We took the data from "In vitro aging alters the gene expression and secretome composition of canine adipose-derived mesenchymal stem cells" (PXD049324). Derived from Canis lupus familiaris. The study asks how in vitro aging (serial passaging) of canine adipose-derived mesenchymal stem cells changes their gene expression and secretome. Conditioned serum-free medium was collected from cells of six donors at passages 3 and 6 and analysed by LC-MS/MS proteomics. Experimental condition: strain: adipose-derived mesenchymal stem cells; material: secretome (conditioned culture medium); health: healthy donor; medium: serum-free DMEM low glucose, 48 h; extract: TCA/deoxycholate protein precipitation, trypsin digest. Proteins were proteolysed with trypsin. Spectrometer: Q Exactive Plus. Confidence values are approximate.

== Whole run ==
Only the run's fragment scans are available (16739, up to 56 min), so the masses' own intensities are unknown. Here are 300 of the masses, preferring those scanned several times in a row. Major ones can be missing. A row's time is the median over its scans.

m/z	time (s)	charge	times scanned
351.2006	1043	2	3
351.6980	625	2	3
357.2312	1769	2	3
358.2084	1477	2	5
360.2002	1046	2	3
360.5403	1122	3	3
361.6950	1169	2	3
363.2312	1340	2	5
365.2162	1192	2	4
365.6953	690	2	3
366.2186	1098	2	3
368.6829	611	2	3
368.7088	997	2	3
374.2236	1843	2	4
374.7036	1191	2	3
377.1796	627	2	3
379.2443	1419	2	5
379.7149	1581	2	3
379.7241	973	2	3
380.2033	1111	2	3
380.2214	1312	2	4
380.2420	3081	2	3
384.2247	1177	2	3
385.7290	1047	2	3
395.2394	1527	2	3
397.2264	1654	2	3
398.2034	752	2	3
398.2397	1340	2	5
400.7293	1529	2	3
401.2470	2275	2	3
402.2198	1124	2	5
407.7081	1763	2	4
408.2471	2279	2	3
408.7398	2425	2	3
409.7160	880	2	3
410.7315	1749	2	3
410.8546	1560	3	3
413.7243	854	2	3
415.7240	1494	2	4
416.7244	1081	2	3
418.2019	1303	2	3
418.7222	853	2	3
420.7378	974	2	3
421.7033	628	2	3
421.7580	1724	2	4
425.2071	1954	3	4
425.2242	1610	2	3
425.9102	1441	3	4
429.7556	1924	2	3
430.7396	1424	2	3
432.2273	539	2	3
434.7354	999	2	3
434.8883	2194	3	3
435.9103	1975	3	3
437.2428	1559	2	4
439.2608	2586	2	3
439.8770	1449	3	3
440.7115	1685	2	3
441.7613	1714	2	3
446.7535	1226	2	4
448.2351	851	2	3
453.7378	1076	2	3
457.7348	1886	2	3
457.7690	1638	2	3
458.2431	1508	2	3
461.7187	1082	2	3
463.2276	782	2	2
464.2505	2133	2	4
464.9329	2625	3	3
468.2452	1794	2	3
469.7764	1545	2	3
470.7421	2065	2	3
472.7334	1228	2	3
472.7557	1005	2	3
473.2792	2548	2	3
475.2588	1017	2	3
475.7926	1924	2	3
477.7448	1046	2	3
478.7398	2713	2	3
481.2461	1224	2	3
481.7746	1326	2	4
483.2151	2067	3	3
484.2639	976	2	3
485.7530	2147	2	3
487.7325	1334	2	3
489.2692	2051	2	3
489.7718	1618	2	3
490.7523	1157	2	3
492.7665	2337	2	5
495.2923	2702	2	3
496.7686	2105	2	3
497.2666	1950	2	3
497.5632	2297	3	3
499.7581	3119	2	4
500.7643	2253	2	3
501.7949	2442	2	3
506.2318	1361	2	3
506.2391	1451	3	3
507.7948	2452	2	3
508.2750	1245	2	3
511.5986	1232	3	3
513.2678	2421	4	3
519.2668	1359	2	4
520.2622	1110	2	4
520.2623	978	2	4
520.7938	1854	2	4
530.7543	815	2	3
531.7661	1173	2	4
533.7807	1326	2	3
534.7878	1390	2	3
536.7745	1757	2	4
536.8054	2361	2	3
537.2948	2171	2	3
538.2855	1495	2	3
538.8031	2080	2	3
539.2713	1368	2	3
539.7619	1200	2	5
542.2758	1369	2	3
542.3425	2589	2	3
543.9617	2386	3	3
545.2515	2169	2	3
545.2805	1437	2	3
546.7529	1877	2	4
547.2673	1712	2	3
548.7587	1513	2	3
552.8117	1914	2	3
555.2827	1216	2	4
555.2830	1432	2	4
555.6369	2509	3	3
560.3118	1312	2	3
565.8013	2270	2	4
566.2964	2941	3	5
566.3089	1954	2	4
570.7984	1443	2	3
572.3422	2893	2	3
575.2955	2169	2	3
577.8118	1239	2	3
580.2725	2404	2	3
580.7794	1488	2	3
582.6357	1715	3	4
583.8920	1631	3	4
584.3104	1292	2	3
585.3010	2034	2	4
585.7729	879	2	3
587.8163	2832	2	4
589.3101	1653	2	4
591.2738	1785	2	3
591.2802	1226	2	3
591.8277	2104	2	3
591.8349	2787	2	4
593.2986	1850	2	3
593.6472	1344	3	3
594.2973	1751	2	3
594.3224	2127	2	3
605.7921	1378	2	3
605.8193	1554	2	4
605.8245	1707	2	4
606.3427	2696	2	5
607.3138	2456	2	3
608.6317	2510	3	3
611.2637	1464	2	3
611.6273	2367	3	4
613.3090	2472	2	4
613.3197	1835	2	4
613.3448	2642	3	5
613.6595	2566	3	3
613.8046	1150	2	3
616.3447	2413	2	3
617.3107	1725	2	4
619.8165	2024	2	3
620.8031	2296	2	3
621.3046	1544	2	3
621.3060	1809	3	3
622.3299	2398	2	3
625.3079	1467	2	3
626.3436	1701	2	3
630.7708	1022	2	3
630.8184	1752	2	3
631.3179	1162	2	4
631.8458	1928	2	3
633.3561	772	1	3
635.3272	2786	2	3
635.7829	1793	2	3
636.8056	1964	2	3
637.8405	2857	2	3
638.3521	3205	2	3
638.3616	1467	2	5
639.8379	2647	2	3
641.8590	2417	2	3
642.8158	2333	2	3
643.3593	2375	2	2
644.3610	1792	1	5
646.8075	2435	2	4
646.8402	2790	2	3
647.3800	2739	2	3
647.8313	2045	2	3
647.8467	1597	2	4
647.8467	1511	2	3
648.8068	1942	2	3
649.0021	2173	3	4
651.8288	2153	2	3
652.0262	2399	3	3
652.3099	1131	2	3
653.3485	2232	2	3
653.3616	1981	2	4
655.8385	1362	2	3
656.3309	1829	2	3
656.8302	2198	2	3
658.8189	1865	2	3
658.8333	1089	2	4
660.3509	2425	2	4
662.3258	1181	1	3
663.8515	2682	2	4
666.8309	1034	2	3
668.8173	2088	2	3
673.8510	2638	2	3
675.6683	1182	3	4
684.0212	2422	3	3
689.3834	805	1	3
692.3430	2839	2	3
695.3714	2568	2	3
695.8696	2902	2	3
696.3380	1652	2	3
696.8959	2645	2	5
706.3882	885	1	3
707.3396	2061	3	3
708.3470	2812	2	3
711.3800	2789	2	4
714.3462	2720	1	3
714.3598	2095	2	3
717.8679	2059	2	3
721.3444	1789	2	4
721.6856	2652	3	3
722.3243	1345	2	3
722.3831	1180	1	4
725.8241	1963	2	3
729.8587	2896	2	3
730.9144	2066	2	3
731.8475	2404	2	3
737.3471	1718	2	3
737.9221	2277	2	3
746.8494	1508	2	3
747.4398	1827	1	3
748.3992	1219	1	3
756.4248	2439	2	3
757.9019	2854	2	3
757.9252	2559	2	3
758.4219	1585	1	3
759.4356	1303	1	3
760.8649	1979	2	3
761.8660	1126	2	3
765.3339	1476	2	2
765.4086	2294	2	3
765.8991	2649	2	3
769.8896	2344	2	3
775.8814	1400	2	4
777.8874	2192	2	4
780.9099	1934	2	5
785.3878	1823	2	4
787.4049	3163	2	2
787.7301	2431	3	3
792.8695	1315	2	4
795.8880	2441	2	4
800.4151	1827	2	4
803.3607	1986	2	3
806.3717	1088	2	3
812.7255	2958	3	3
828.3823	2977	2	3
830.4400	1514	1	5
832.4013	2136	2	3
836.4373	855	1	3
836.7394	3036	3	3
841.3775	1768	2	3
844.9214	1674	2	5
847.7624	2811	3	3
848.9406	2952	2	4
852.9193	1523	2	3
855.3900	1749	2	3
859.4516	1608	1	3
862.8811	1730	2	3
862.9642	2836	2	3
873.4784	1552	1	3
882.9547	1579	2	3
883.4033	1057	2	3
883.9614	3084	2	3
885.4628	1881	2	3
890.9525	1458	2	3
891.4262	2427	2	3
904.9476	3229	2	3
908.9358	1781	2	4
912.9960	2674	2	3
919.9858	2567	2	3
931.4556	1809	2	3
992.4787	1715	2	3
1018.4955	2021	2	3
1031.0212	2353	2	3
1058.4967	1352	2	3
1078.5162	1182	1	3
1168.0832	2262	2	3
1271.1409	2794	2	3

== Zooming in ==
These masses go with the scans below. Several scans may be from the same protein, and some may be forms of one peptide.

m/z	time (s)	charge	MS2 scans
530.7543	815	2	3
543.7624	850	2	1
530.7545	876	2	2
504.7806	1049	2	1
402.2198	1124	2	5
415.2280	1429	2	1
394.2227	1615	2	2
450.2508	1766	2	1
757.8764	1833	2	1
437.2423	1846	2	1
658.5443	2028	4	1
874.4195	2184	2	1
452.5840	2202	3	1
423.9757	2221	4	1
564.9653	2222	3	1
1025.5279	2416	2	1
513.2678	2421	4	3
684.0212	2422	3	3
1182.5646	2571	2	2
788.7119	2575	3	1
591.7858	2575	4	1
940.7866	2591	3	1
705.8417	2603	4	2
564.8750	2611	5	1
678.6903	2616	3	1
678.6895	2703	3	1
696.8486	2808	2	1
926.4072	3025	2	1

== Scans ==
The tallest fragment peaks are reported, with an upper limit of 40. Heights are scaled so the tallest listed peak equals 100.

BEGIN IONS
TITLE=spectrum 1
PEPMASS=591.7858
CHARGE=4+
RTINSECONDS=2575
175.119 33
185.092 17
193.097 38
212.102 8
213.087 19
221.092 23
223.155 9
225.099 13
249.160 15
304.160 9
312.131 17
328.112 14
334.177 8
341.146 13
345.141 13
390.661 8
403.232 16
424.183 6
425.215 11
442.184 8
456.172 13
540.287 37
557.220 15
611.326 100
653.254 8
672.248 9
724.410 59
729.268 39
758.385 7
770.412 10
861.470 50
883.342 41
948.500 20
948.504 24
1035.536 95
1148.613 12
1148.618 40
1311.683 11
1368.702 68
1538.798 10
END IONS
Peak assignments: {"175.119": "y1", "185.092": "a2", "193.097": "int GY-CO", "212.102": "int GPG", "213.087": "b2", "221.092": "int GY", "225.099": "int SH", "304.160": "y2", "312.131": "int SSH", "328.112": "b3", "334.177": "int LGY", "341.146": "int PDQ", "345.141": "int DQT", "403.232": "y3", "425.215": "int LSSH", "456.172": "b4", "540.287": "y4", "557.220": "b5", "611.326": "y5", "672.248": "b6", "724.410": "y6", "729.268": "b7", "861.470": "y7", "883.342": "b9", "948.500": "y8", "1035.536": "y9", "1148.618": "y10", "1311.683": "y11", "1368.702": "y12", "1538.798": "y14"}
Proposed peptides:
1. DPDQTDGPGLGYLSSHIAHVER	good
2. PDDQTDGPGLGYLSSHIAHVER	speculative
The peaks leave doubt about the order of one residue pair.

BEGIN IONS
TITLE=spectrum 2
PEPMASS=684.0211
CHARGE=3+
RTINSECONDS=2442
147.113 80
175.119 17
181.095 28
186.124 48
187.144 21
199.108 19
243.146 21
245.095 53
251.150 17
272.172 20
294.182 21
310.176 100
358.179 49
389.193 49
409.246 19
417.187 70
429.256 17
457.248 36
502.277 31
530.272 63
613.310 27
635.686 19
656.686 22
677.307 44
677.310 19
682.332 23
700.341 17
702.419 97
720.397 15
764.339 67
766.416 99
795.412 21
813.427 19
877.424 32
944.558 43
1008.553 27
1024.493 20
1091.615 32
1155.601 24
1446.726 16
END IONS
Peak assignments: {"147.113": "y1", "186.124": "int GK", "199.108": "a2", "243.146": "int GGK", "245.095": "int PM(ox)", "251.150": "int HL", "310.176": "y2", "358.179": "int PM(ox)I", "409.246": "y3", "417.187": "b4-H2O", "457.248": "int PM(ox)IV", "530.272": "b5-H2O", "677.307": "b6-H2O", "702.419": "y6-CH4SO", "764.339": "b7-H2O", "766.416": "y6", "877.424": "b8-H2O", "944.558": "y9-CH4SO", "1008.553": "y9", "1024.493": "b9-H2O"}
Proposed peptides:
1. EPAHLM(ox)SLFGGKPM(ox)IVYK	good

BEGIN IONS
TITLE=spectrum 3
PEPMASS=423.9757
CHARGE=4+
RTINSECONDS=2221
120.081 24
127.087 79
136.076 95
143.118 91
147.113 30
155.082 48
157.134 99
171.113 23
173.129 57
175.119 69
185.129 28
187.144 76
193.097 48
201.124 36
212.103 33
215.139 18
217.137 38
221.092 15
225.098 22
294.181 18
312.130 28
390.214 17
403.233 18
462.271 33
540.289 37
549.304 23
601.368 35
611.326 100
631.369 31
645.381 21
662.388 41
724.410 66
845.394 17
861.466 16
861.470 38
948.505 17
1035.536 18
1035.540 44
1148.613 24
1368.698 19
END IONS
Relative to scan 1, the neutral mass is about 671.24 Da lighter. Recurring here: that scan's y4, y5, y6, y7, y8, y9, y10 and y12. Shifted by that mass: scan 1's b9 to 212.103 (b3 here).
Peak assignments: {"127.087": "a2", "136.076": "imm. Y", "143.118": "int GL-CO", "155.082": "b2", "157.134": "int IA-CO", "171.113": "int GL", "173.129": "int LS-CO", "175.119": "y1", "185.129": "int IA", "193.097": "int GY-CO", "201.124": "int LS", "212.103": "b3", "221.092": "int GY", "225.098": "int SH", "312.130": "int SSH", "403.233": "y3", "540.289": "y4", "611.326": "y5", "724.410": "y6", "861.470": "y7", "948.505": "y8", "1035.536": "y9", "1148.613": "y10", "1368.698": "y12"}
Proposed peptides:
1. GPGLGYLSSHIAHVER	firm

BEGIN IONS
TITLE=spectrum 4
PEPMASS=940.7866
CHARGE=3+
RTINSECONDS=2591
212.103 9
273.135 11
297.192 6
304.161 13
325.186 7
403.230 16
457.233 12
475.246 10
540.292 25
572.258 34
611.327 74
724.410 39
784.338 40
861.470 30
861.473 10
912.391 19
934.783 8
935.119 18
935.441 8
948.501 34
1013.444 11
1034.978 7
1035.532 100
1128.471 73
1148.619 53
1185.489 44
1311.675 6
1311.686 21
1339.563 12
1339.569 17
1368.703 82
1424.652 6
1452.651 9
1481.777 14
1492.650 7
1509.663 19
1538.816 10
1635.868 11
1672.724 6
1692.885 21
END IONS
Relative to scan 1, this peptide measures about 456.22 Da heavier. Shared peaks include that scan's y6, y7, y8, y9, y10, y11, y12 and y14. Moved by the same mass: that scan's b3 to 784.338 (b6 here), b4 to 912.391 (b7 here), b5 to 1013.444 (b8 here), b6 to 1128.471 (b9 here), b7 to 1185.489 (b10 here).
Peak assignments: {"212.103": "int GPG", "273.135": "a2", "304.161": "y2", "325.186": "int GPGL", "403.230": "y3", "457.233": "b3", "540.292": "y4", "572.258": "b4", "611.327": "y5", "724.410": "y6", "784.338": "b6", "861.470": "y7", "912.391": "b7", "934.783": "precursor-H2O+++", "935.119": "precursor-NH3+++", "948.501": "y8", "1013.444": "b8", "1035.532": "y9", "1128.471": "b9", "1148.619": "y10", "1185.489": "b10", "1311.686": "y11", "1339.569": "b12", "1368.703": "y12", "1424.652": "a13", "1452.651": "b13", "1481.777": "y13", "1492.650": "b14-NH3", "1509.663": "b14", "1538.816": "y14", "1635.868": "y15", "1672.724": "b15", "1692.885": "y16"}
Proposed peptides:
1. NWRDPDQTDGPGLGYLSSHIAHVER	firm

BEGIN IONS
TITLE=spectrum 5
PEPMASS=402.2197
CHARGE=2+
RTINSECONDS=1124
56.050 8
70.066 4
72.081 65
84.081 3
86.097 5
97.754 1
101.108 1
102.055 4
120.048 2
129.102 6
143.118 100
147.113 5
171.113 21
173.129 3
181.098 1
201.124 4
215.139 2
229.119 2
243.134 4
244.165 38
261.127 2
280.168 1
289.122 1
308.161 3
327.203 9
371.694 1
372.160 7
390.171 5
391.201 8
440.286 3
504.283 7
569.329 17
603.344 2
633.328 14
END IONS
Peak assignments: {"70.066": "imm. P", "72.081": "imm. V", "84.081": "imm. K-NH3", "86.097": "imm. L/I", "101.108": "imm. K", "102.055": "imm. E", "129.102": "y1-H2O", "143.118": "a2", "147.113": "y1", "171.113": "b2", "201.124": "int VE-CO", "215.139": "int EI-CO", "229.119": "int VE", "243.134": "int EI", "244.165": "y2", "261.127": "int IM(ox)", "308.161": "y5-H2O++", "327.203": "y3-CH4SO", "372.160": "int EIM(ox)-H2O", "390.171": "int EIM(ox)", "391.201": "y3", "440.286": "y4-CH4SO", "504.283": "y4", "569.329": "y5-CH4SO", "633.328": "y5"}
Proposed peptides:
1. AVEIM(ox)PK	firm

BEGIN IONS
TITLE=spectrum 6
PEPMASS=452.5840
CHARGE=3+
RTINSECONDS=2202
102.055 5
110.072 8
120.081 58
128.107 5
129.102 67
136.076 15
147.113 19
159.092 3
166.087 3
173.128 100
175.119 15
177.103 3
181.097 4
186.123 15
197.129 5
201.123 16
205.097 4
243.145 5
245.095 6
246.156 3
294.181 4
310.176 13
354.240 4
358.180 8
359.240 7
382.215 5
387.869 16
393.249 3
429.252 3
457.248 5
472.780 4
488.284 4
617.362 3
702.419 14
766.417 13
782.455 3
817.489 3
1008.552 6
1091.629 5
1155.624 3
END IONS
Against scan 2, this peptide measures about 694.31 Da lighter. Shared peaks include that scan's y1, y2, y6 and y9.
Peak assignments: {"120.081": "imm. F", "129.102": "y1-H2O", "136.076": "imm. Y", "147.113": "y1", "173.128": "a2", "177.103": "int FG-CO", "186.123": "int GK", "201.123": "b2", "205.097": "int FG", "243.145": "int GGK", "245.095": "int PM(ox)", "310.176": "y2", "358.180": "int PM(ox)I", "457.248": "int PM(ox)IV", "702.419": "y6-CH4SO", "766.417": "y6", "1008.552": "y9", "1091.629": "y10-CH4SO", "1155.624": "y10"}
Proposed peptides:
1. SLFGGKPM(ox)IVYK	fair
2. SLFGGKP(ox)MIVYK	speculative
The peaks do not settle the modification site.

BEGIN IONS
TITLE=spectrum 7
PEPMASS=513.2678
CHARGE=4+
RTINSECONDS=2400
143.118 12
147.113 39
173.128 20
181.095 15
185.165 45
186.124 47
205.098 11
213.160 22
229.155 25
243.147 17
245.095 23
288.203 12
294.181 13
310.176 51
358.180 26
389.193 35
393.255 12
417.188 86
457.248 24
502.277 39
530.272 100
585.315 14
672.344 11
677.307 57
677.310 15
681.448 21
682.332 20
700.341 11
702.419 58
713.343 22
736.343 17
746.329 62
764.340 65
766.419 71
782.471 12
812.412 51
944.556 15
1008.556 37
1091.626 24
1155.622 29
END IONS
The same neutral mass as scan 2, at another charge. Shared peaks include that scan's y1, y2, y6 and y9.
Peak assignments: {"147.113": "y1", "185.165": "int IV-CO", "186.124": "int GK", "205.098": "int FG", "213.160": "int IV", "243.147": "int GGK", "245.095": "int PM(ox)", "310.176": "y2", "358.180": "int PM(ox)I", "417.188": "b4-H2O", "457.248": "int PM(ox)IV", "530.272": "b5-H2O", "677.307": "b6-H2O", "702.419": "y6-CH4SO", "764.340": "b7-H2O", "766.419": "y6", "812.412": "b15-H2O++", "944.556": "y9-CH4SO", "1008.556": "y9", "1091.626": "y10-CH4SO", "1155.622": "y10"}
Proposed peptides:
1. EPAHLM(ox)SLFGGKPM(ox)IVYK	good

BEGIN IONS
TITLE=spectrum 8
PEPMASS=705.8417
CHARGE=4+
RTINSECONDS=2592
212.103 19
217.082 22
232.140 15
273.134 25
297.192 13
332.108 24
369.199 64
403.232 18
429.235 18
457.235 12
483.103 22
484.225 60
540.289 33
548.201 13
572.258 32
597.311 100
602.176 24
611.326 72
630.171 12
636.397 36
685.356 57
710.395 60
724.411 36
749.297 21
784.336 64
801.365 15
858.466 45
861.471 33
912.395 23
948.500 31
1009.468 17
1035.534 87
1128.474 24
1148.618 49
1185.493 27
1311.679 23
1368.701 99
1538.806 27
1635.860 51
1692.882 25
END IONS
The same neutral mass as scan 4, in a different charge state and at about the same time. Recurring here: scan 4's y8, y9, y10, y11, y12, y14, y15 and y16.
Peak assignments: {"212.103": "int GPG", "217.082": "int TD", "273.134": "a2", "403.232": "y3", "429.235": "a3", "457.235": "b3", "540.289": "y4", "572.258": "b4", "611.326": "y5", "724.411": "y6", "784.336": "b6", "861.471": "y7", "912.395": "b7", "948.500": "y8", "1035.534": "y9", "1128.474": "b9", "1148.618": "y10", "1185.493": "b10", "1311.679": "y11", "1368.701": "y12", "1538.806": "y14", "1635.860": "y15", "1692.882": "y16"}
Proposed peptides:
1. NWRDPDQTDGPGLGYLSSHIAHVER	firm

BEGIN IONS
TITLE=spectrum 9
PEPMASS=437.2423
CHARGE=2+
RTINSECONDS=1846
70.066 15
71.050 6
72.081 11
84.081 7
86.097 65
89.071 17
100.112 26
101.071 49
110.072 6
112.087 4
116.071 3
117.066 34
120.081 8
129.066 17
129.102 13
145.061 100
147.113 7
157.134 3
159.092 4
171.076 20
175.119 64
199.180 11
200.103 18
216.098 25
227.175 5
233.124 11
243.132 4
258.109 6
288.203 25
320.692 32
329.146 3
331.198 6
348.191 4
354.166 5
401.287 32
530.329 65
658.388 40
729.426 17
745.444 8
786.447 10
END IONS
Peak assignments: {"86.097": "imm. L/I", "101.071": "imm. Q", "112.087": "imm. R-NH3", "117.066": "a2", "129.066": "int GA", "145.061": "b2", "175.119": "y1", "199.180": "int LL-CO", "200.103": "int AQ", "216.098": "b3", "227.175": "int LL", "243.132": "int EL", "258.109": "int QE", "288.203": "y2", "320.692": "y5-H2O++", "329.146": "int AQE", "401.287": "y3", "530.329": "y4", "658.388": "y5", "729.426": "y6", "786.447": "y7"}
Proposed peptides:
1. SGAQELLR	firm

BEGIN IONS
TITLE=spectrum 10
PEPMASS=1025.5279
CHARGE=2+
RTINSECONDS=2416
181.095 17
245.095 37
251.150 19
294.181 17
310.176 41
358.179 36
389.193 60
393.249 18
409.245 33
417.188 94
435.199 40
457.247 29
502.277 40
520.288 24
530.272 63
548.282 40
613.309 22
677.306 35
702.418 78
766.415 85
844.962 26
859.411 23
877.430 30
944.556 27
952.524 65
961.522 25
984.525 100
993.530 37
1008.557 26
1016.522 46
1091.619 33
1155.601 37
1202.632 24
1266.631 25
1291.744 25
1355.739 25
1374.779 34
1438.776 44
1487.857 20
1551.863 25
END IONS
The same neutral mass as scan 2, at another charge and at about the same time. Shared peaks include scan 2's y2, y3, y6 and y9.
Peak assignments: {"245.095": "int PM(ox)", "251.150": "int HL", "310.176": "y2", "358.179": "int PM(ox)I", "409.245": "y3", "417.188": "b4-H2O", "435.199": "b4", "457.247": "int PM(ox)IV", "520.288": "a5", "530.272": "b5-H2O", "548.282": "b5", "677.306": "b6-H2O", "702.418": "y6-CH4SO", "766.415": "y6", "877.430": "b8-H2O", "944.556": "y9-CH4SO", "993.530": "precursor-CH4SO++", "1008.557": "y9", "1016.522": "precursor-H2O++", "1091.619": "y10-CH4SO", "1266.631": "b12-H2O", "1291.744": "y12-CH4SO", "1355.739": "y12", "1438.776": "y13-CH4SO", "1551.863": "y14-CH4SO"}
Proposed peptides:
1. EPAHLM(ox)SLFGGKPM(ox)IVYK	good

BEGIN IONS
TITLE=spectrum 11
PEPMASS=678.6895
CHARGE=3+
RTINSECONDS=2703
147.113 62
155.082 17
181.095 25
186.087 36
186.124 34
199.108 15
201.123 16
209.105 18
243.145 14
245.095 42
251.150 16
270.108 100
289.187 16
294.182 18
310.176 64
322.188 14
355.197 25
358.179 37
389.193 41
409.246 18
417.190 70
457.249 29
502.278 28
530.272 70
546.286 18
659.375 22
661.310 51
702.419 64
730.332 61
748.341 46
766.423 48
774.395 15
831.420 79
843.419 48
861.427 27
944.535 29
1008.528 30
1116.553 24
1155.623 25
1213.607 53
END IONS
Against scan 10, this peptide measures about 15.99 Da lighter. Recurring here: that scan's y2, y3 and y6.
Peak assignments: {"147.113": "y1", "199.108": "a2", "243.145": "int GGK", "310.176": "y2", "322.188": "int AHL", "358.179": "int PM(ox)I", "409.246": "y3", "417.190": "b4-H2O", "457.249": "int PM(ox)IV", "530.272": "b5-H2O", "661.310": "b6-H2O", "702.419": "y6-CH4SO", "748.341": "b7-H2O", "766.423": "y6", "861.427": "b8-H2O", "1155.623": "y10"}
Proposed peptides:
1. EPAHLMSLFGGKPM(ox)IVYK	good

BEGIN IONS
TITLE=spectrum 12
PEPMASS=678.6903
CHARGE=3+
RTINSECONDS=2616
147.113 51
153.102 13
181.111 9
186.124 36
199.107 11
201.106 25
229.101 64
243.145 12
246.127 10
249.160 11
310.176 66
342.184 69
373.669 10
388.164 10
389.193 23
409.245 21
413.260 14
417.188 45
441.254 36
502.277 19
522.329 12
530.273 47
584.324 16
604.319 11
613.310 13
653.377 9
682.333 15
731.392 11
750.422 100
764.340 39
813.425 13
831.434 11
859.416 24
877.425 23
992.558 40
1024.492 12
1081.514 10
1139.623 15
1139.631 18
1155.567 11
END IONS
The same precursor as scan 11. A modification may sit on another residue here, which would move the fragments between the two sites. Recurring here: scan 11's y1, y2 and y3.
Peak assignments: {"147.113": "y1", "186.124": "int GK", "199.107": "a2", "201.106": "int PM-CO", "229.101": "int PM", "243.145": "int GGK", "310.176": "y2", "342.184": "int PMI", "409.245": "y3", "417.188": "b4-H2O", "441.254": "int PMIV", "522.329": "y4", "530.273": "b5-H2O", "604.319": "int PMIVY", "750.422": "y6", "764.340": "b7-H2O", "831.434": "b8-CH4SO", "877.425": "b8-H2O", "992.558": "y9", "1024.492": "b9-H2O", "1081.514": "b10-H2O", "1139.631": "y10"}
Proposed peptides:
1. EPAHLM(ox)SLFGGKPMIVYK	good

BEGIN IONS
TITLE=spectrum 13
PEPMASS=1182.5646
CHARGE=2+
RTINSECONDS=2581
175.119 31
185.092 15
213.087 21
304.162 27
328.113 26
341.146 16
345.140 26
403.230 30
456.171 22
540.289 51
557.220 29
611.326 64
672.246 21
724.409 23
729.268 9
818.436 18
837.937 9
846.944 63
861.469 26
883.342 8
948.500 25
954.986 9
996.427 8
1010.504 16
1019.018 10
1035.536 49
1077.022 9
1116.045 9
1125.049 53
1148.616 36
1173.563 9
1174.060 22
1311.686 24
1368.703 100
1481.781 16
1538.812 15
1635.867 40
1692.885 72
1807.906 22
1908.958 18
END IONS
Same neutral mass as scan 1, at another charge and at about the same time. The peaks in common include scan 1's y6, y7, y8, y9, y10, y11, y12 and y14.
Peak assignments: {"175.119": "y1", "185.092": "a2", "213.087": "b2", "304.162": "y2", "328.113": "b3", "341.146": "int PDQ", "345.140": "int DQT", "403.230": "y3", "456.171": "b4", "540.289": "y4", "557.220": "b5", "611.326": "y5", "672.246": "b6", "724.409": "y6", "729.268": "b7", "818.436": "y15++", "837.937": "y16-H2O++", "846.944": "y16++", "861.469": "y7", "883.342": "b9", "948.500": "y8", "954.986": "y18++", "996.427": "b10", "1010.504": "y19-NH3++", "1019.018": "y19++", "1035.536": "y9", "1116.045": "y21-H2O++", "1125.049": "y21++", "1148.616": "y10", "1173.563": "precursor-H2O++", "1174.060": "precursor-NH3++", "1311.686": "y11", "1368.703": "y12", "1481.781": "y13", "1538.812": "y14", "1635.867": "y15", "1692.885": "y16", "1807.906": "y17", "1908.958": "y18"}
Proposed peptides:
1. DPDQTDGPGLGYLSSHIAHVER	firm

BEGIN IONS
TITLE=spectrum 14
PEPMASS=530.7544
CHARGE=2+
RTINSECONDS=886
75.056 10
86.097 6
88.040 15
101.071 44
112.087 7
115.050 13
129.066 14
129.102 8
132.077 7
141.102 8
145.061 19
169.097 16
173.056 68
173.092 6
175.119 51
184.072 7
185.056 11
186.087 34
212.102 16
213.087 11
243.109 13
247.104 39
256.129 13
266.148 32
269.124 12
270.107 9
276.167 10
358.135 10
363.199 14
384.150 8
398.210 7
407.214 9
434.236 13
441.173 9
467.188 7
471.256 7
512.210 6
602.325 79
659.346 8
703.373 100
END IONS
Peak assignments: {"88.040": "a1", "101.071": "imm. Q", "112.087": "imm. R-NH3", "115.050": "int GG", "141.102": "int AP-CO", "145.061": "a2", "169.097": "int AP", "173.056": "b2", "173.092": "int TA", "175.119": "y1", "186.087": "int GQ", "243.109": "int GGQ", "256.129": "int PAS", "266.148": "y5++", "276.167": "y2", "358.135": "b4", "363.199": "y3", "407.214": "y8-H2O++", "434.236": "y4", "441.173": "b5-H2O", "512.210": "b6-H2O", "602.325": "y6", "703.373": "y7"}
Proposed peptides:
1. DGGQTAPASTR	firm

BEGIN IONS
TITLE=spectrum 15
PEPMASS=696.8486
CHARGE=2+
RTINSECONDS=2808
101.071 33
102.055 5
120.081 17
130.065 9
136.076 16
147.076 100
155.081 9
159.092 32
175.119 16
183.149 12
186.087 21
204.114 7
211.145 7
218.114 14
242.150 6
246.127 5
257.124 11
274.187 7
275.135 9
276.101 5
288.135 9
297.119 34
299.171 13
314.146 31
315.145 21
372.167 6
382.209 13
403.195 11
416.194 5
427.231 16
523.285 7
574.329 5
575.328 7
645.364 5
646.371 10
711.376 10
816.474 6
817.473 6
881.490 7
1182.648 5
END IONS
Peak assignments: {"101.071": "a1", "136.076": "imm. Y", "147.076": "y1", "159.092": "imm. W", "186.087": "b2", "218.114": "y2", "242.150": "int QI", "257.124": "y3-H2O", "275.135": "y3", "288.135": "int TW", "297.119": "b3-NH3", "299.171": "int GQI", "314.146": "b3", "315.145": "int WQ", "372.167": "int WQG", "403.195": "y4", "416.194": "int TWQ", "427.231": "b4", "523.285": "b5-NH3"}
Proposed peptides:
1. QGQIIYTWQGAQ	firm

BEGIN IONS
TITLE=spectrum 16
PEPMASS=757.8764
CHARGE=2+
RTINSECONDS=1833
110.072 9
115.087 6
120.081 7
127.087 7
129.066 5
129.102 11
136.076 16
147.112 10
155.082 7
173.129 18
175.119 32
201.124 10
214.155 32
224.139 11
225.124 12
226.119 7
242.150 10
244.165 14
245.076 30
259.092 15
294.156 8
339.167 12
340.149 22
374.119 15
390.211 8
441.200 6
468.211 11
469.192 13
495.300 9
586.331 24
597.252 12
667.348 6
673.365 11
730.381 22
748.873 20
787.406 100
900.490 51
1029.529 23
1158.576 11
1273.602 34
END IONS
Peak assignments: {"175.119": "y1", "214.155": "a2", "224.139": "b2-H2O", "225.124": "b2-NH3", "242.150": "b2", "245.076": "int DE", "259.092": "int EE", "339.167": "b3-H2O", "340.149": "b3-NH3", "374.119": "int DEE", "390.211": "y3", "468.211": "b4-H2O", "469.192": "b4-NH3", "586.331": "y5", "597.252": "b5-H2O", "673.365": "y6", "730.381": "y7", "748.873": "precursor-H2O++", "787.406": "y8", "900.490": "y9", "1029.529": "y10", "1158.576": "y11", "1273.602": "y12"}
Proposed peptides:
1. QLDEELGGSPVQSR	firm

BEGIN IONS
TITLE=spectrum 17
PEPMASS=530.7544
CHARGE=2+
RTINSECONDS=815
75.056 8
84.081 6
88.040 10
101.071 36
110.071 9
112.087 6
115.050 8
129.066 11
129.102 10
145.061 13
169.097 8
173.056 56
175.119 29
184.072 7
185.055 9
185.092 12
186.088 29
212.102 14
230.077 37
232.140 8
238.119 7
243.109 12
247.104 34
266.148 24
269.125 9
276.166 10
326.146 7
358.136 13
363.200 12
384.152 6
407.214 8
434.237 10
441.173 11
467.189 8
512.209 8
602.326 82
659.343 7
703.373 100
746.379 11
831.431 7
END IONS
The same precursor as scan 14. Recurring here: that scan's b4, y1, y2, y3, y4, y5++, y6 and y7.
Peak assignments: {"88.040": "a1", "101.071": "imm. Q", "112.087": "imm. R-NH3", "115.050": "int GG", "145.061": "a2", "169.097": "int AP", "173.056": "b2", "175.119": "y1", "186.088": "int GQ", "230.077": "b3", "243.109": "int GGQ", "266.148": "y5++", "276.166": "y2", "358.136": "b4", "363.200": "y3", "407.214": "y8-H2O++", "434.237": "y4", "441.173": "b5-H2O", "512.209": "b6-H2O", "602.326": "y6", "703.373": "y7", "831.431": "y8"}
Proposed peptides:
1. DGGQTAPASTR	firm

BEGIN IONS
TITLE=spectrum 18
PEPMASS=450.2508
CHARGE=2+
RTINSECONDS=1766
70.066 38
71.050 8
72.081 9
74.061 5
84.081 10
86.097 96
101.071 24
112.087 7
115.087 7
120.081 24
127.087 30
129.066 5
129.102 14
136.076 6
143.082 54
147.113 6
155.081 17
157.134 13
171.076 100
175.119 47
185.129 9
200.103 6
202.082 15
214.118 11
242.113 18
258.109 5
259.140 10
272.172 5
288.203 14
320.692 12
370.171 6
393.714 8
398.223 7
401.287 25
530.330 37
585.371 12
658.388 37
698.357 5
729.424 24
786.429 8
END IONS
Relative to scan 9, the neutral mass is about 26.02 Da heavier. Recurring here: that scan's y1, y2, y3, y4, y5 and y6. Shifted by that mass: that scan's b2 to 171.076, b3 to 242.113.
Peak assignments: {"86.097": "imm. L/I", "101.071": "imm. Q", "112.087": "imm. R-NH3", "129.066": "int GA", "143.082": "a2", "171.076": "b2", "175.119": "y1", "200.103": "int AQ", "214.118": "a3", "242.113": "b3", "258.109": "int QE", "288.203": "y2", "320.692": "y5-H2O++", "370.171": "b4", "401.287": "y3", "530.330": "y4", "658.388": "y5", "729.424": "y6"}
Proposed peptides:
1. (+26)-SGAQELLR	good

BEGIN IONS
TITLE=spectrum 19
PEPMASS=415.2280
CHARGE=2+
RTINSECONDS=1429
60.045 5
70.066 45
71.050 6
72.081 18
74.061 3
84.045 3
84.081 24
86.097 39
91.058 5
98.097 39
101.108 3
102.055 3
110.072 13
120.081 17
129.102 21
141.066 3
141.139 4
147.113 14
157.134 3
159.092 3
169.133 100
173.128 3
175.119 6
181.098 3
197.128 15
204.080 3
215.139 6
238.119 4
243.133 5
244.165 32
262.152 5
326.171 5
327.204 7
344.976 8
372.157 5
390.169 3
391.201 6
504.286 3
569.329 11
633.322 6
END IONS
Relative to scan 5, the neutral mass is about 26.02 Da heavier. The peaks in common include that scan's y1, y2, y3, y4 and y5. Shifted by that mass: scan 5's b2 to 197.128.
Peak assignments: {"70.066": "imm. P", "72.081": "imm. V", "84.045": "imm. E-H2O", "84.081": "imm. K-NH3", "86.097": "imm. L/I", "101.108": "imm. K", "102.055": "imm. E", "129.102": "y1-H2O", "147.113": "y1", "169.133": "a2", "197.128": "b2", "215.139": "int EI-CO", "243.133": "int EI", "244.165": "y2", "326.171": "b3", "327.204": "y3-CH4SO", "372.157": "int EIM(ox)-H2O", "390.169": "int EIM(ox)", "391.201": "y3", "504.286": "y4", "569.329": "y5-CH4SO", "633.322": "y5"}
Proposed peptides:
1. (+26)-AVEIM(ox)PK	good

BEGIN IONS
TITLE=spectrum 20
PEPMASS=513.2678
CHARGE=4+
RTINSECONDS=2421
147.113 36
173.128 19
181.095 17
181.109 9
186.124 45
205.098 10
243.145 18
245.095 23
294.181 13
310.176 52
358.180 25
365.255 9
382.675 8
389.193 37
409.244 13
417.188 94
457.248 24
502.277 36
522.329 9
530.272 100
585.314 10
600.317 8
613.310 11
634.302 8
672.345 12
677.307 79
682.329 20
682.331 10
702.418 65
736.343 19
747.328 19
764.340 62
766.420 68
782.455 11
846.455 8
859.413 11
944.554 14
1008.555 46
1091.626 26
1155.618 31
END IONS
Same precursor as scan 7 and at about the same time. The peaks in common include scan 7's y1, y2, y6, y9 and y10.
Peak assignments: {"147.113": "y1", "186.124": "int GK", "205.098": "int FG", "243.145": "int GGK", "245.095": "int PM(ox)", "310.176": "y2", "358.180": "int PM(ox)I", "382.675": "b7-H2O++", "409.244": "y3", "417.188": "b4-H2O", "457.248": "int PM(ox)IV", "522.329": "y4", "530.272": "b5-H2O", "677.307": "b6-H2O", "702.418": "y6-CH4SO", "764.340": "b7-H2O", "766.420": "y6", "944.554": "y9-CH4SO", "1008.555": "y9", "1091.626": "y10-CH4SO", "1155.618": "y10"}
Proposed peptides:
1. EPAHLM(ox)SLFGGKPM(ox)IVYK	good

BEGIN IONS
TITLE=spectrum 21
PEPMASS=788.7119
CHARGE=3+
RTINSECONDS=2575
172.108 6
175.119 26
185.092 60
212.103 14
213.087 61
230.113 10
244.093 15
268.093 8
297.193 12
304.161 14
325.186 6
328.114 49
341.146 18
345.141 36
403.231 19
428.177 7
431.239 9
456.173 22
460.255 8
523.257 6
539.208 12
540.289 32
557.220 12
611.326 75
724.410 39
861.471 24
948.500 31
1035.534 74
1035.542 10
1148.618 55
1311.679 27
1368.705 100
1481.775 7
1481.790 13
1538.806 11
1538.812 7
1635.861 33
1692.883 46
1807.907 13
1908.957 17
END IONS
Same neutral mass as scan 1, at another charge and at about the same time. The peaks in common include that scan's y6, y7, y8, y9, y10, y11, y12 and y14.
Peak assignments: {"175.119": "y1", "185.092": "a2", "212.103": "int GPG", "213.087": "b2", "230.113": "int QT", "244.093": "int DQ", "304.161": "y2", "325.186": "int GPGL", "328.114": "b3", "341.146": "int PDQ", "345.141": "int DQT", "403.231": "y3", "428.177": "a4", "431.239": "y7++", "456.173": "b4", "539.208": "b5-H2O", "540.289": "y4", "557.220": "b5", "611.326": "y5", "724.410": "y6", "861.471": "y7", "948.500": "y8", "1035.534": "y9", "1148.618": "y10", "1311.679": "y11", "1368.705": "y12", "1481.790": "y13", "1538.806": "y14", "1635.861": "y15", "1692.883": "y16", "1807.907": "y17", "1908.957": "y18"}
Proposed peptides:
1. DPDQTDGPGLGYLSSHIAHVER	firm

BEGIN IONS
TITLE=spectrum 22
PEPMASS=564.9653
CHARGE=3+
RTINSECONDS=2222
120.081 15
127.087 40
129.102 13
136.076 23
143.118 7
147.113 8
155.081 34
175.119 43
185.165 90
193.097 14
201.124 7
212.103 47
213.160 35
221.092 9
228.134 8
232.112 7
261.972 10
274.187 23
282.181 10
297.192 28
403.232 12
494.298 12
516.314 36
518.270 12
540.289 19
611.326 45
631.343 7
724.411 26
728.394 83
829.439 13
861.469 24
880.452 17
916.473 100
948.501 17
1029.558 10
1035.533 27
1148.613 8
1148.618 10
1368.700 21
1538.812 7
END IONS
The same neutral mass as scan 3, at another charge and at about the same time. The peaks in common include that scan's y4, y5, y6, y7, y8, y9, y10 and y12.
Peak assignments: {"127.087": "a2", "136.076": "imm. Y", "155.081": "b2", "175.119": "y1", "193.097": "int GY-CO", "201.124": "int LS", "212.103": "b3", "221.092": "int GY", "228.134": "int GLG", "403.232": "y3", "518.270": "y9++", "540.289": "y4", "611.326": "y5", "724.411": "y6", "861.469": "y7", "948.501": "y8", "1035.533": "y9", "1148.618": "y10", "1368.700": "y12", "1538.812": "y14"}
Proposed peptides:
1. GPGLGYLSSHIAHVER	firm

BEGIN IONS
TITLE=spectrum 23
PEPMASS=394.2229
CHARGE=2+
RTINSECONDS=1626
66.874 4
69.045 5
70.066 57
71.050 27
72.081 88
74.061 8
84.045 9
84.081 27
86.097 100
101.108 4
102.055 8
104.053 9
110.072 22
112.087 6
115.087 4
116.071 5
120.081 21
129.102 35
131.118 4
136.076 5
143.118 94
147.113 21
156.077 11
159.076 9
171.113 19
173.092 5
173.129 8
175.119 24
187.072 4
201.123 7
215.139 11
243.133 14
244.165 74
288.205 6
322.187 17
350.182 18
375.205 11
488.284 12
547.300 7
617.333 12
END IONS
Relative to scan 5, this peptide measures about 15.99 Da lighter. Shared peaks include scan 5's b2, y1 and y2. Shifted by that mass: that scan's y3 to 375.205, y5 to 617.333.
Peak assignments: {"70.066": "imm. P", "72.081": "imm. V", "84.045": "imm. E-H2O", "84.081": "imm. K-NH3", "86.097": "imm. L/I", "101.108": "imm. K", "102.055": "imm. E", "104.053": "imm. M", "129.102": "y1-H2O", "143.118": "a2", "147.113": "y1", "171.113": "b2", "215.139": "int EI-CO", "243.133": "int EI", "244.165": "y2", "375.205": "y3", "617.333": "y5"}
Proposed peptides:
1. AVEIMPK	firm

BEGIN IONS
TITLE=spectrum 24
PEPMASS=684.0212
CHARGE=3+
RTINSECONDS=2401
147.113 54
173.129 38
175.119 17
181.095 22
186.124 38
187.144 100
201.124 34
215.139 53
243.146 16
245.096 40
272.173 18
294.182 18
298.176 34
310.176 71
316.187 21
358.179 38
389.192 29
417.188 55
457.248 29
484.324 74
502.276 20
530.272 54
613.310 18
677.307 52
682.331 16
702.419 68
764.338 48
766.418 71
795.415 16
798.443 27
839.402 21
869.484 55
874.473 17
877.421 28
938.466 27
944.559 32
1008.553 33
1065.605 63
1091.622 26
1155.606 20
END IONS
Same precursor as scan 2. Recurring here: scan 2's y1, y2, y6 and y9.
Peak assignments: {"147.113": "y1", "243.146": "int GGK", "310.176": "y2", "358.179": "int PM(ox)I", "417.188": "b4-H2O", "457.248": "int PM(ox)IV", "530.272": "b5-H2O", "677.307": "b6-H2O", "702.419": "y6-CH4SO", "764.338": "b7-H2O", "766.418": "y6", "877.421": "b8-H2O", "944.559": "y9-CH4SO", "1008.553": "y9", "1091.622": "y10-CH4SO"}
Proposed peptides:
1. EPAHLM(ox)SLFGGKPM(ox)IVYK	good

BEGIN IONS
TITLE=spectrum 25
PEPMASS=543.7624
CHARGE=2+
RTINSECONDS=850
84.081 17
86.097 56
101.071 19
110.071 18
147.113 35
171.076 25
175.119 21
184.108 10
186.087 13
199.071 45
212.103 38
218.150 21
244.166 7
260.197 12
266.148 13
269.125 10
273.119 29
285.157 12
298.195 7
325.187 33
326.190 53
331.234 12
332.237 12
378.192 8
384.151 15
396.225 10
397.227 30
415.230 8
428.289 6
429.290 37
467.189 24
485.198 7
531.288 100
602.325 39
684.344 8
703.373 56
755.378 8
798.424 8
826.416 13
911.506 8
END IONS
Against scan 14, this peptide measures about 26.02 Da heavier. Recurring here: that scan's y1, y5++, y6 and y7. Shifted by that mass: scan 14's b2 to 199.071, b4 to 384.151.
Peak assignments: {"101.071": "imm. Q", "171.076": "a2", "175.119": "y1", "199.071": "b2", "266.148": "y5++", "384.151": "b4", "467.189": "b5-H2O", "485.198": "b5", "531.288": "y5", "602.325": "y6", "703.373": "y7"}
Proposed peptides:
1. (+26)-DGGQTAPASTR	good

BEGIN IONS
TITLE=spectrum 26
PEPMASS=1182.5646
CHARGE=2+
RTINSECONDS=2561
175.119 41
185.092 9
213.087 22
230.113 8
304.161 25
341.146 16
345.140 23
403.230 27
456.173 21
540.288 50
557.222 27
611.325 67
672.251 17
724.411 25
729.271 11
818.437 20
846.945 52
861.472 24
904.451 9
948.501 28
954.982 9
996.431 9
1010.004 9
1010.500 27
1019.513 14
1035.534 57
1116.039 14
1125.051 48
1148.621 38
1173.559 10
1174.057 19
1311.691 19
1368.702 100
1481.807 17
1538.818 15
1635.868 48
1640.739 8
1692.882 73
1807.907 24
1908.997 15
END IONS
Same precursor as scan 13 and at about the same time. Shared peaks include scan 13's y14, y15, y15++, y16, y16++, y17, y18++ and y21++.
Peak assignments: {"175.119": "y1", "185.092": "a2", "213.087": "b2", "230.113": "int QT", "304.161": "y2", "341.146": "int PDQ", "345.140": "int DQT", "403.230": "y3", "456.173": "b4", "540.288": "y4", "557.222": "b5", "611.325": "y5", "672.251": "b6", "724.411": "y6", "729.271": "b7", "818.437": "y15++", "846.945": "y16++", "861.472": "y7", "904.451": "y17++", "948.501": "y8", "954.982": "y18++", "996.431": "b10", "1010.004": "y19-H2O++", "1010.500": "y19-NH3++", "1035.534": "y9", "1116.039": "y21-H2O++", "1125.051": "y21++", "1148.621": "y10", "1173.559": "precursor-H2O++", "1174.057": "precursor-NH3++", "1311.691": "y11", "1368.702": "y12", "1538.818": "y14", "1635.868": "y15", "1640.739": "b16", "1692.882": "y16", "1807.907": "y17"}
Proposed peptides:
1. DPDQTDGPGLGYLSSHIAHVER	firm

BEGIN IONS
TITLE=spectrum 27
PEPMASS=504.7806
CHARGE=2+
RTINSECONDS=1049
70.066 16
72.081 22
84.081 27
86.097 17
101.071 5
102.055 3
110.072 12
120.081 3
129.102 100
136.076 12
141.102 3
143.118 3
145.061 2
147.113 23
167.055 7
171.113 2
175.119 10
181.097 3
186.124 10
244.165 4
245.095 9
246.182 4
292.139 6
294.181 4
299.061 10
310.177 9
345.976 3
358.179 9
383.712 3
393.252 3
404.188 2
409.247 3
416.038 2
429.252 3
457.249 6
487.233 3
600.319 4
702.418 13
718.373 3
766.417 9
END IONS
Relative to scan 11, this peptide measures about 1025.50 Da lighter. The peaks in common include scan 11's y1, y2, y3 and y6.
Peak assignments: {"70.066": "imm. P", "72.081": "imm. V", "84.081": "imm. K-NH3", "86.097": "imm. L/I", "129.102": "y1-H2O", "136.076": "imm. Y", "147.113": "y1", "310.177": "y2", "358.179": "int PM(ox)I", "383.712": "y6++", "409.247": "y3", "457.249": "int PM(ox)IV", "487.233": "b5", "600.319": "b6", "702.418": "y6-CH4SO", "766.417": "y6"}
Proposed peptides:
1. GGKPM(ox)IVYK	good

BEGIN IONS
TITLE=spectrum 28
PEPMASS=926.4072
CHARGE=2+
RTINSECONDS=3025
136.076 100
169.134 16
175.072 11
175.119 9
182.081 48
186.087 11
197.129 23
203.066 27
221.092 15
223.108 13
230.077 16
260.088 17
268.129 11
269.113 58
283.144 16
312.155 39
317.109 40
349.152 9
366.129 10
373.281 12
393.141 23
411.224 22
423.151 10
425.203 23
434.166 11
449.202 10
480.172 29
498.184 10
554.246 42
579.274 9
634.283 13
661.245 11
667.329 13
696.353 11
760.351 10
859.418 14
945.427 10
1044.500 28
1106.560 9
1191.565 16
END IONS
Peak assignments: {"136.076": "imm. Y", "169.134": "a2", "175.072": "int DS-CO", "182.081": "y1", "186.087": "int GQ", "197.129": "b2", "203.066": "int DS", "221.092": "int YG", "230.077": "int GGD", "260.088": "int GDS", "269.113": "y2", "312.155": "int PVD", "317.109": "int GGDS", "349.152": "int YGQ", "366.129": "y3-H2O", "393.141": "int YGGD", "411.224": "b4", "423.151": "y4-H2O", "449.202": "int PSTY", "480.172": "y5-H2O", "498.184": "y5", "634.283": "int PSTYGQ", "661.245": "y6", "696.353": "b7", "859.418": "b8", "1044.500": "b10", "1191.565": "b11"}
Proposed peptides:
1. VPVDPSTYGQFYGGDSY	firm

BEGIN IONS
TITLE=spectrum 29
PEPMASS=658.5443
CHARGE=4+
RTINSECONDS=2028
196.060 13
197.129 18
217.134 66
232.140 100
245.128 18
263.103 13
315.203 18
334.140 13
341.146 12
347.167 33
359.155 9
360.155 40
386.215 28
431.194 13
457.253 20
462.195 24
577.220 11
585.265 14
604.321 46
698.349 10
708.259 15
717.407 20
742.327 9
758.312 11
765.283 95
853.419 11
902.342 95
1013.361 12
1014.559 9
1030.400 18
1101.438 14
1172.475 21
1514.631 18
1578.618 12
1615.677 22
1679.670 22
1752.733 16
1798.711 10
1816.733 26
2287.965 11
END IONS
Peak assignments: {"197.129": "b2", "217.134": "int PF-CO", "232.140": "y2", "245.128": "int PF", "263.103": "int FD", "334.140": "int FDA", "347.167": "y3", "359.155": "int DAAT", "360.155": "int PFD", "431.194": "int PFDA", "462.195": "y4", "577.220": "y5", "708.259": "y6", "765.283": "y7", "902.342": "y8", "1030.400": "y9", "1101.438": "y10", "1172.475": "y11", "1514.631": "y15-CH4SO", "1578.618": "y15", "1615.677": "y16-CH4SO", "1679.670": "y16", "1752.733": "y17-CH4SO", "1798.711": "y17-H2O", "1816.733": "y17", "2287.965": "y22"}
Proposed peptides:
1. VPFDAATLHTSTAM(ox)AAQHGMDDDGR	firm

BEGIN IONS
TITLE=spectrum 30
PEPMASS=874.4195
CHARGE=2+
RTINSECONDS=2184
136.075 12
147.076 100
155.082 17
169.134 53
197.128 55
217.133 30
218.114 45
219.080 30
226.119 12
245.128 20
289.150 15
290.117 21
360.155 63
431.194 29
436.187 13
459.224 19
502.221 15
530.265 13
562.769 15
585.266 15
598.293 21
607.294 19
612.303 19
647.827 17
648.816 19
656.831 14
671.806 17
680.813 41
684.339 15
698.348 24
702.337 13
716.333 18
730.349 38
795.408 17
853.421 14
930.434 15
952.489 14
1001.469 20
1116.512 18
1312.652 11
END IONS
Relative to scan 29, this peptide measures about 883.32 Da lighter. Shared peaks include scan 29's b2. Moved by the same mass: that scan's y9 to 147.076 (y1 here), y10 to 218.114 (y2 here), y11 to 289.150 (y3 here).
Peak assignments: {"147.076": "y1", "169.134": "a2", "197.128": "b2", "217.133": "int PF-CO", "218.114": "y2", "219.080": "int AM(ox)", "245.128": "int PF", "289.150": "y3", "290.117": "int AM(ox)A", "360.155": "int PFD", "431.194": "int PFDA", "436.187": "y4", "459.224": "b4", "530.265": "b5", "612.303": "b12-H2O++", "647.827": "b13-H2O++", "656.831": "b13++", "684.339": "b7-H2O", "730.349": "b14++", "952.489": "b9", "1312.652": "b13"}
Proposed peptides:
1. VPFDAATLHTSTAM(ox)AAQ	firm

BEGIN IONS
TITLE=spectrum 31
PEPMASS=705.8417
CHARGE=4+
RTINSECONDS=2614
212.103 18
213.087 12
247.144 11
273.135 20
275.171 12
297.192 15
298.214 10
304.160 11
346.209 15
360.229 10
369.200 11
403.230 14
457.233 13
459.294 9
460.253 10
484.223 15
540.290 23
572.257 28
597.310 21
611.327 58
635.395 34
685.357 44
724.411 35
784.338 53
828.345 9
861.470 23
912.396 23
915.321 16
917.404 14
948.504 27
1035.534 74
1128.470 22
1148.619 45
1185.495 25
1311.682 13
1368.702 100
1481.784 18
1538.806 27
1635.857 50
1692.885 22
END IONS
The same precursor as scan 8 and at about the same time. Recurring here: that scan's y8, y9, y10, y11, y12, y14, y15 and y16.
Peak assignments: {"212.103": "int GPG", "213.087": "int DP", "273.135": "a2", "304.160": "y2", "403.230": "y3", "457.233": "b3", "540.290": "y4", "572.257": "b4", "611.327": "y5", "724.411": "y6", "784.338": "b6", "861.470": "y7", "912.396": "b7", "948.504": "y8", "1035.534": "y9", "1128.470": "b9", "1148.619": "y10", "1185.495": "b10", "1311.682": "y11", "1368.702": "y12", "1481.784": "y13", "1538.806": "y14", "1635.857": "y15", "1692.885": "y16"}
Proposed peptides:
1. NWRDPDQTDGPGLGYLSSHIAHVER	firm

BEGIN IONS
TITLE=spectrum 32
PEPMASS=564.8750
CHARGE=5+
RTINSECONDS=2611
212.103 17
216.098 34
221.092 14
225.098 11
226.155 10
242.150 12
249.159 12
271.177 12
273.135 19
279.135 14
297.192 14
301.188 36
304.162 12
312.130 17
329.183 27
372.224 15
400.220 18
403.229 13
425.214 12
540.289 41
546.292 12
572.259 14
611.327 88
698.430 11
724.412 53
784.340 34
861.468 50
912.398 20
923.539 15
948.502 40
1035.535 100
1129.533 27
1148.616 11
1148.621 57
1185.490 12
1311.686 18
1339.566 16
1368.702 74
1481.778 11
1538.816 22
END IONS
The same neutral mass as scan 4, at another charge and at about the same time. Shared peaks include that scan's y7, y8, y9, y10, y11, y12, y13 and y14.
Peak assignments: {"212.103": "int GPG", "221.092": "int GY", "225.098": "int SH", "273.135": "a2", "304.162": "y2", "312.130": "int SSH", "403.229": "y3", "425.214": "int LSSH", "540.289": "y4", "572.259": "b4", "611.327": "y5", "724.412": "y6", "784.340": "b6", "861.468": "y7", "912.398": "b7", "948.502": "y8", "1035.535": "y9", "1148.616": "y10", "1185.490": "b10", "1311.686": "y11", "1339.566": "b12", "1368.702": "y12", "1481.778": "y13", "1538.816": "y14"}
Proposed peptides:
1. NWRDPDQTDGPGLGYLSSHIAHVER	firm

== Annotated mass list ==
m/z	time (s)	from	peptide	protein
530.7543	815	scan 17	DGGQTAPASTR	GSN
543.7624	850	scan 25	(+26)-DGGQTAPASTR	GSN
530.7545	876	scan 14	DGGQTAPASTR	GSN
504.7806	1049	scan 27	GGKPM(ox)IVYK	GSN
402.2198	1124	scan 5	AVEIM(ox)PK	GSN
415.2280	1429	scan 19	(+26)-AVEIM(ox)PK	GSN
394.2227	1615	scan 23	AVEIMPK	GSN
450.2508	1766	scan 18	(+26)-SGAQELLR	GSN
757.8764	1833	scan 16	QLDEELGGSPVQSR	GSN
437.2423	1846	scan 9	SGAQELLR	GSN
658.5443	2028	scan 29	VPFDAATLHTSTAM(ox)AAQHGMDDDGR	GSN
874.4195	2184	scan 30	VPFDAATLHTSTAM(ox)AAQ	GSN
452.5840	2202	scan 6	SLFGGKPM(ox)IVYK (uncertain)	GSN, if the peptide is right
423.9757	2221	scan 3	GPGLGYLSSHIAHVER	GSN
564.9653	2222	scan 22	GPGLGYLSSHIAHVER	GSN
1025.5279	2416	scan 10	EPAHLM(ox)SLFGGKPM(ox)IVYK	GSN
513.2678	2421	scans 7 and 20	EPAHLM(ox)SLFGGKPM(ox)IVYK	GSN
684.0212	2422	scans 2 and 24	EPAHLM(ox)SLFGGKPM(ox)IVYK	GSN
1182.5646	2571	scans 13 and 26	DPDQTDGPGLGYLSSHIAHVER	GSN
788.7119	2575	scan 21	DPDQTDGPGLGYLSSHIAHVER	GSN
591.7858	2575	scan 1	DPDQTDGPGLGYLSSHIAHVER	GSN
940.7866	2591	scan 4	NWRDPDQTDGPGLGYLSSHIAHVER	GSN
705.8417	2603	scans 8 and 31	NWRDPDQTDGPGLGYLSSHIAHVER	GSN
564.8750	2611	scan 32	NWRDPDQTDGPGLGYLSSHIAHVER	GSN
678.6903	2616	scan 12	EPAHLM(ox)SLFGGKPMIVYK	GSN
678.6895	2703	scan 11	EPAHLMSLFGGKPM(ox)IVYK	GSN
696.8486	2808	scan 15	QGQIIYTWQGAQ	GSN
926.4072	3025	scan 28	VPVDPSTYGQFYGGDSY	GSN

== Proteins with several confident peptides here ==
- Scans 1, 2, 3, 4, 5, 7, 8, 9, 10, 11, 12, 13, 14, 15, 16, 17, 18, 19, 20, 21, 22, 23, 24, 25, 26, 27, 28, 29, 30, 31 and 32: 13 peptides of Gelsolin (GSN, A0A8I3P0N3). These scans cover residues 484-533, 547-563, 575-586, 601-614, 620-637, 643-653, 667-673 and 705-712 of its 871 residues. Scan 6 may belong here too.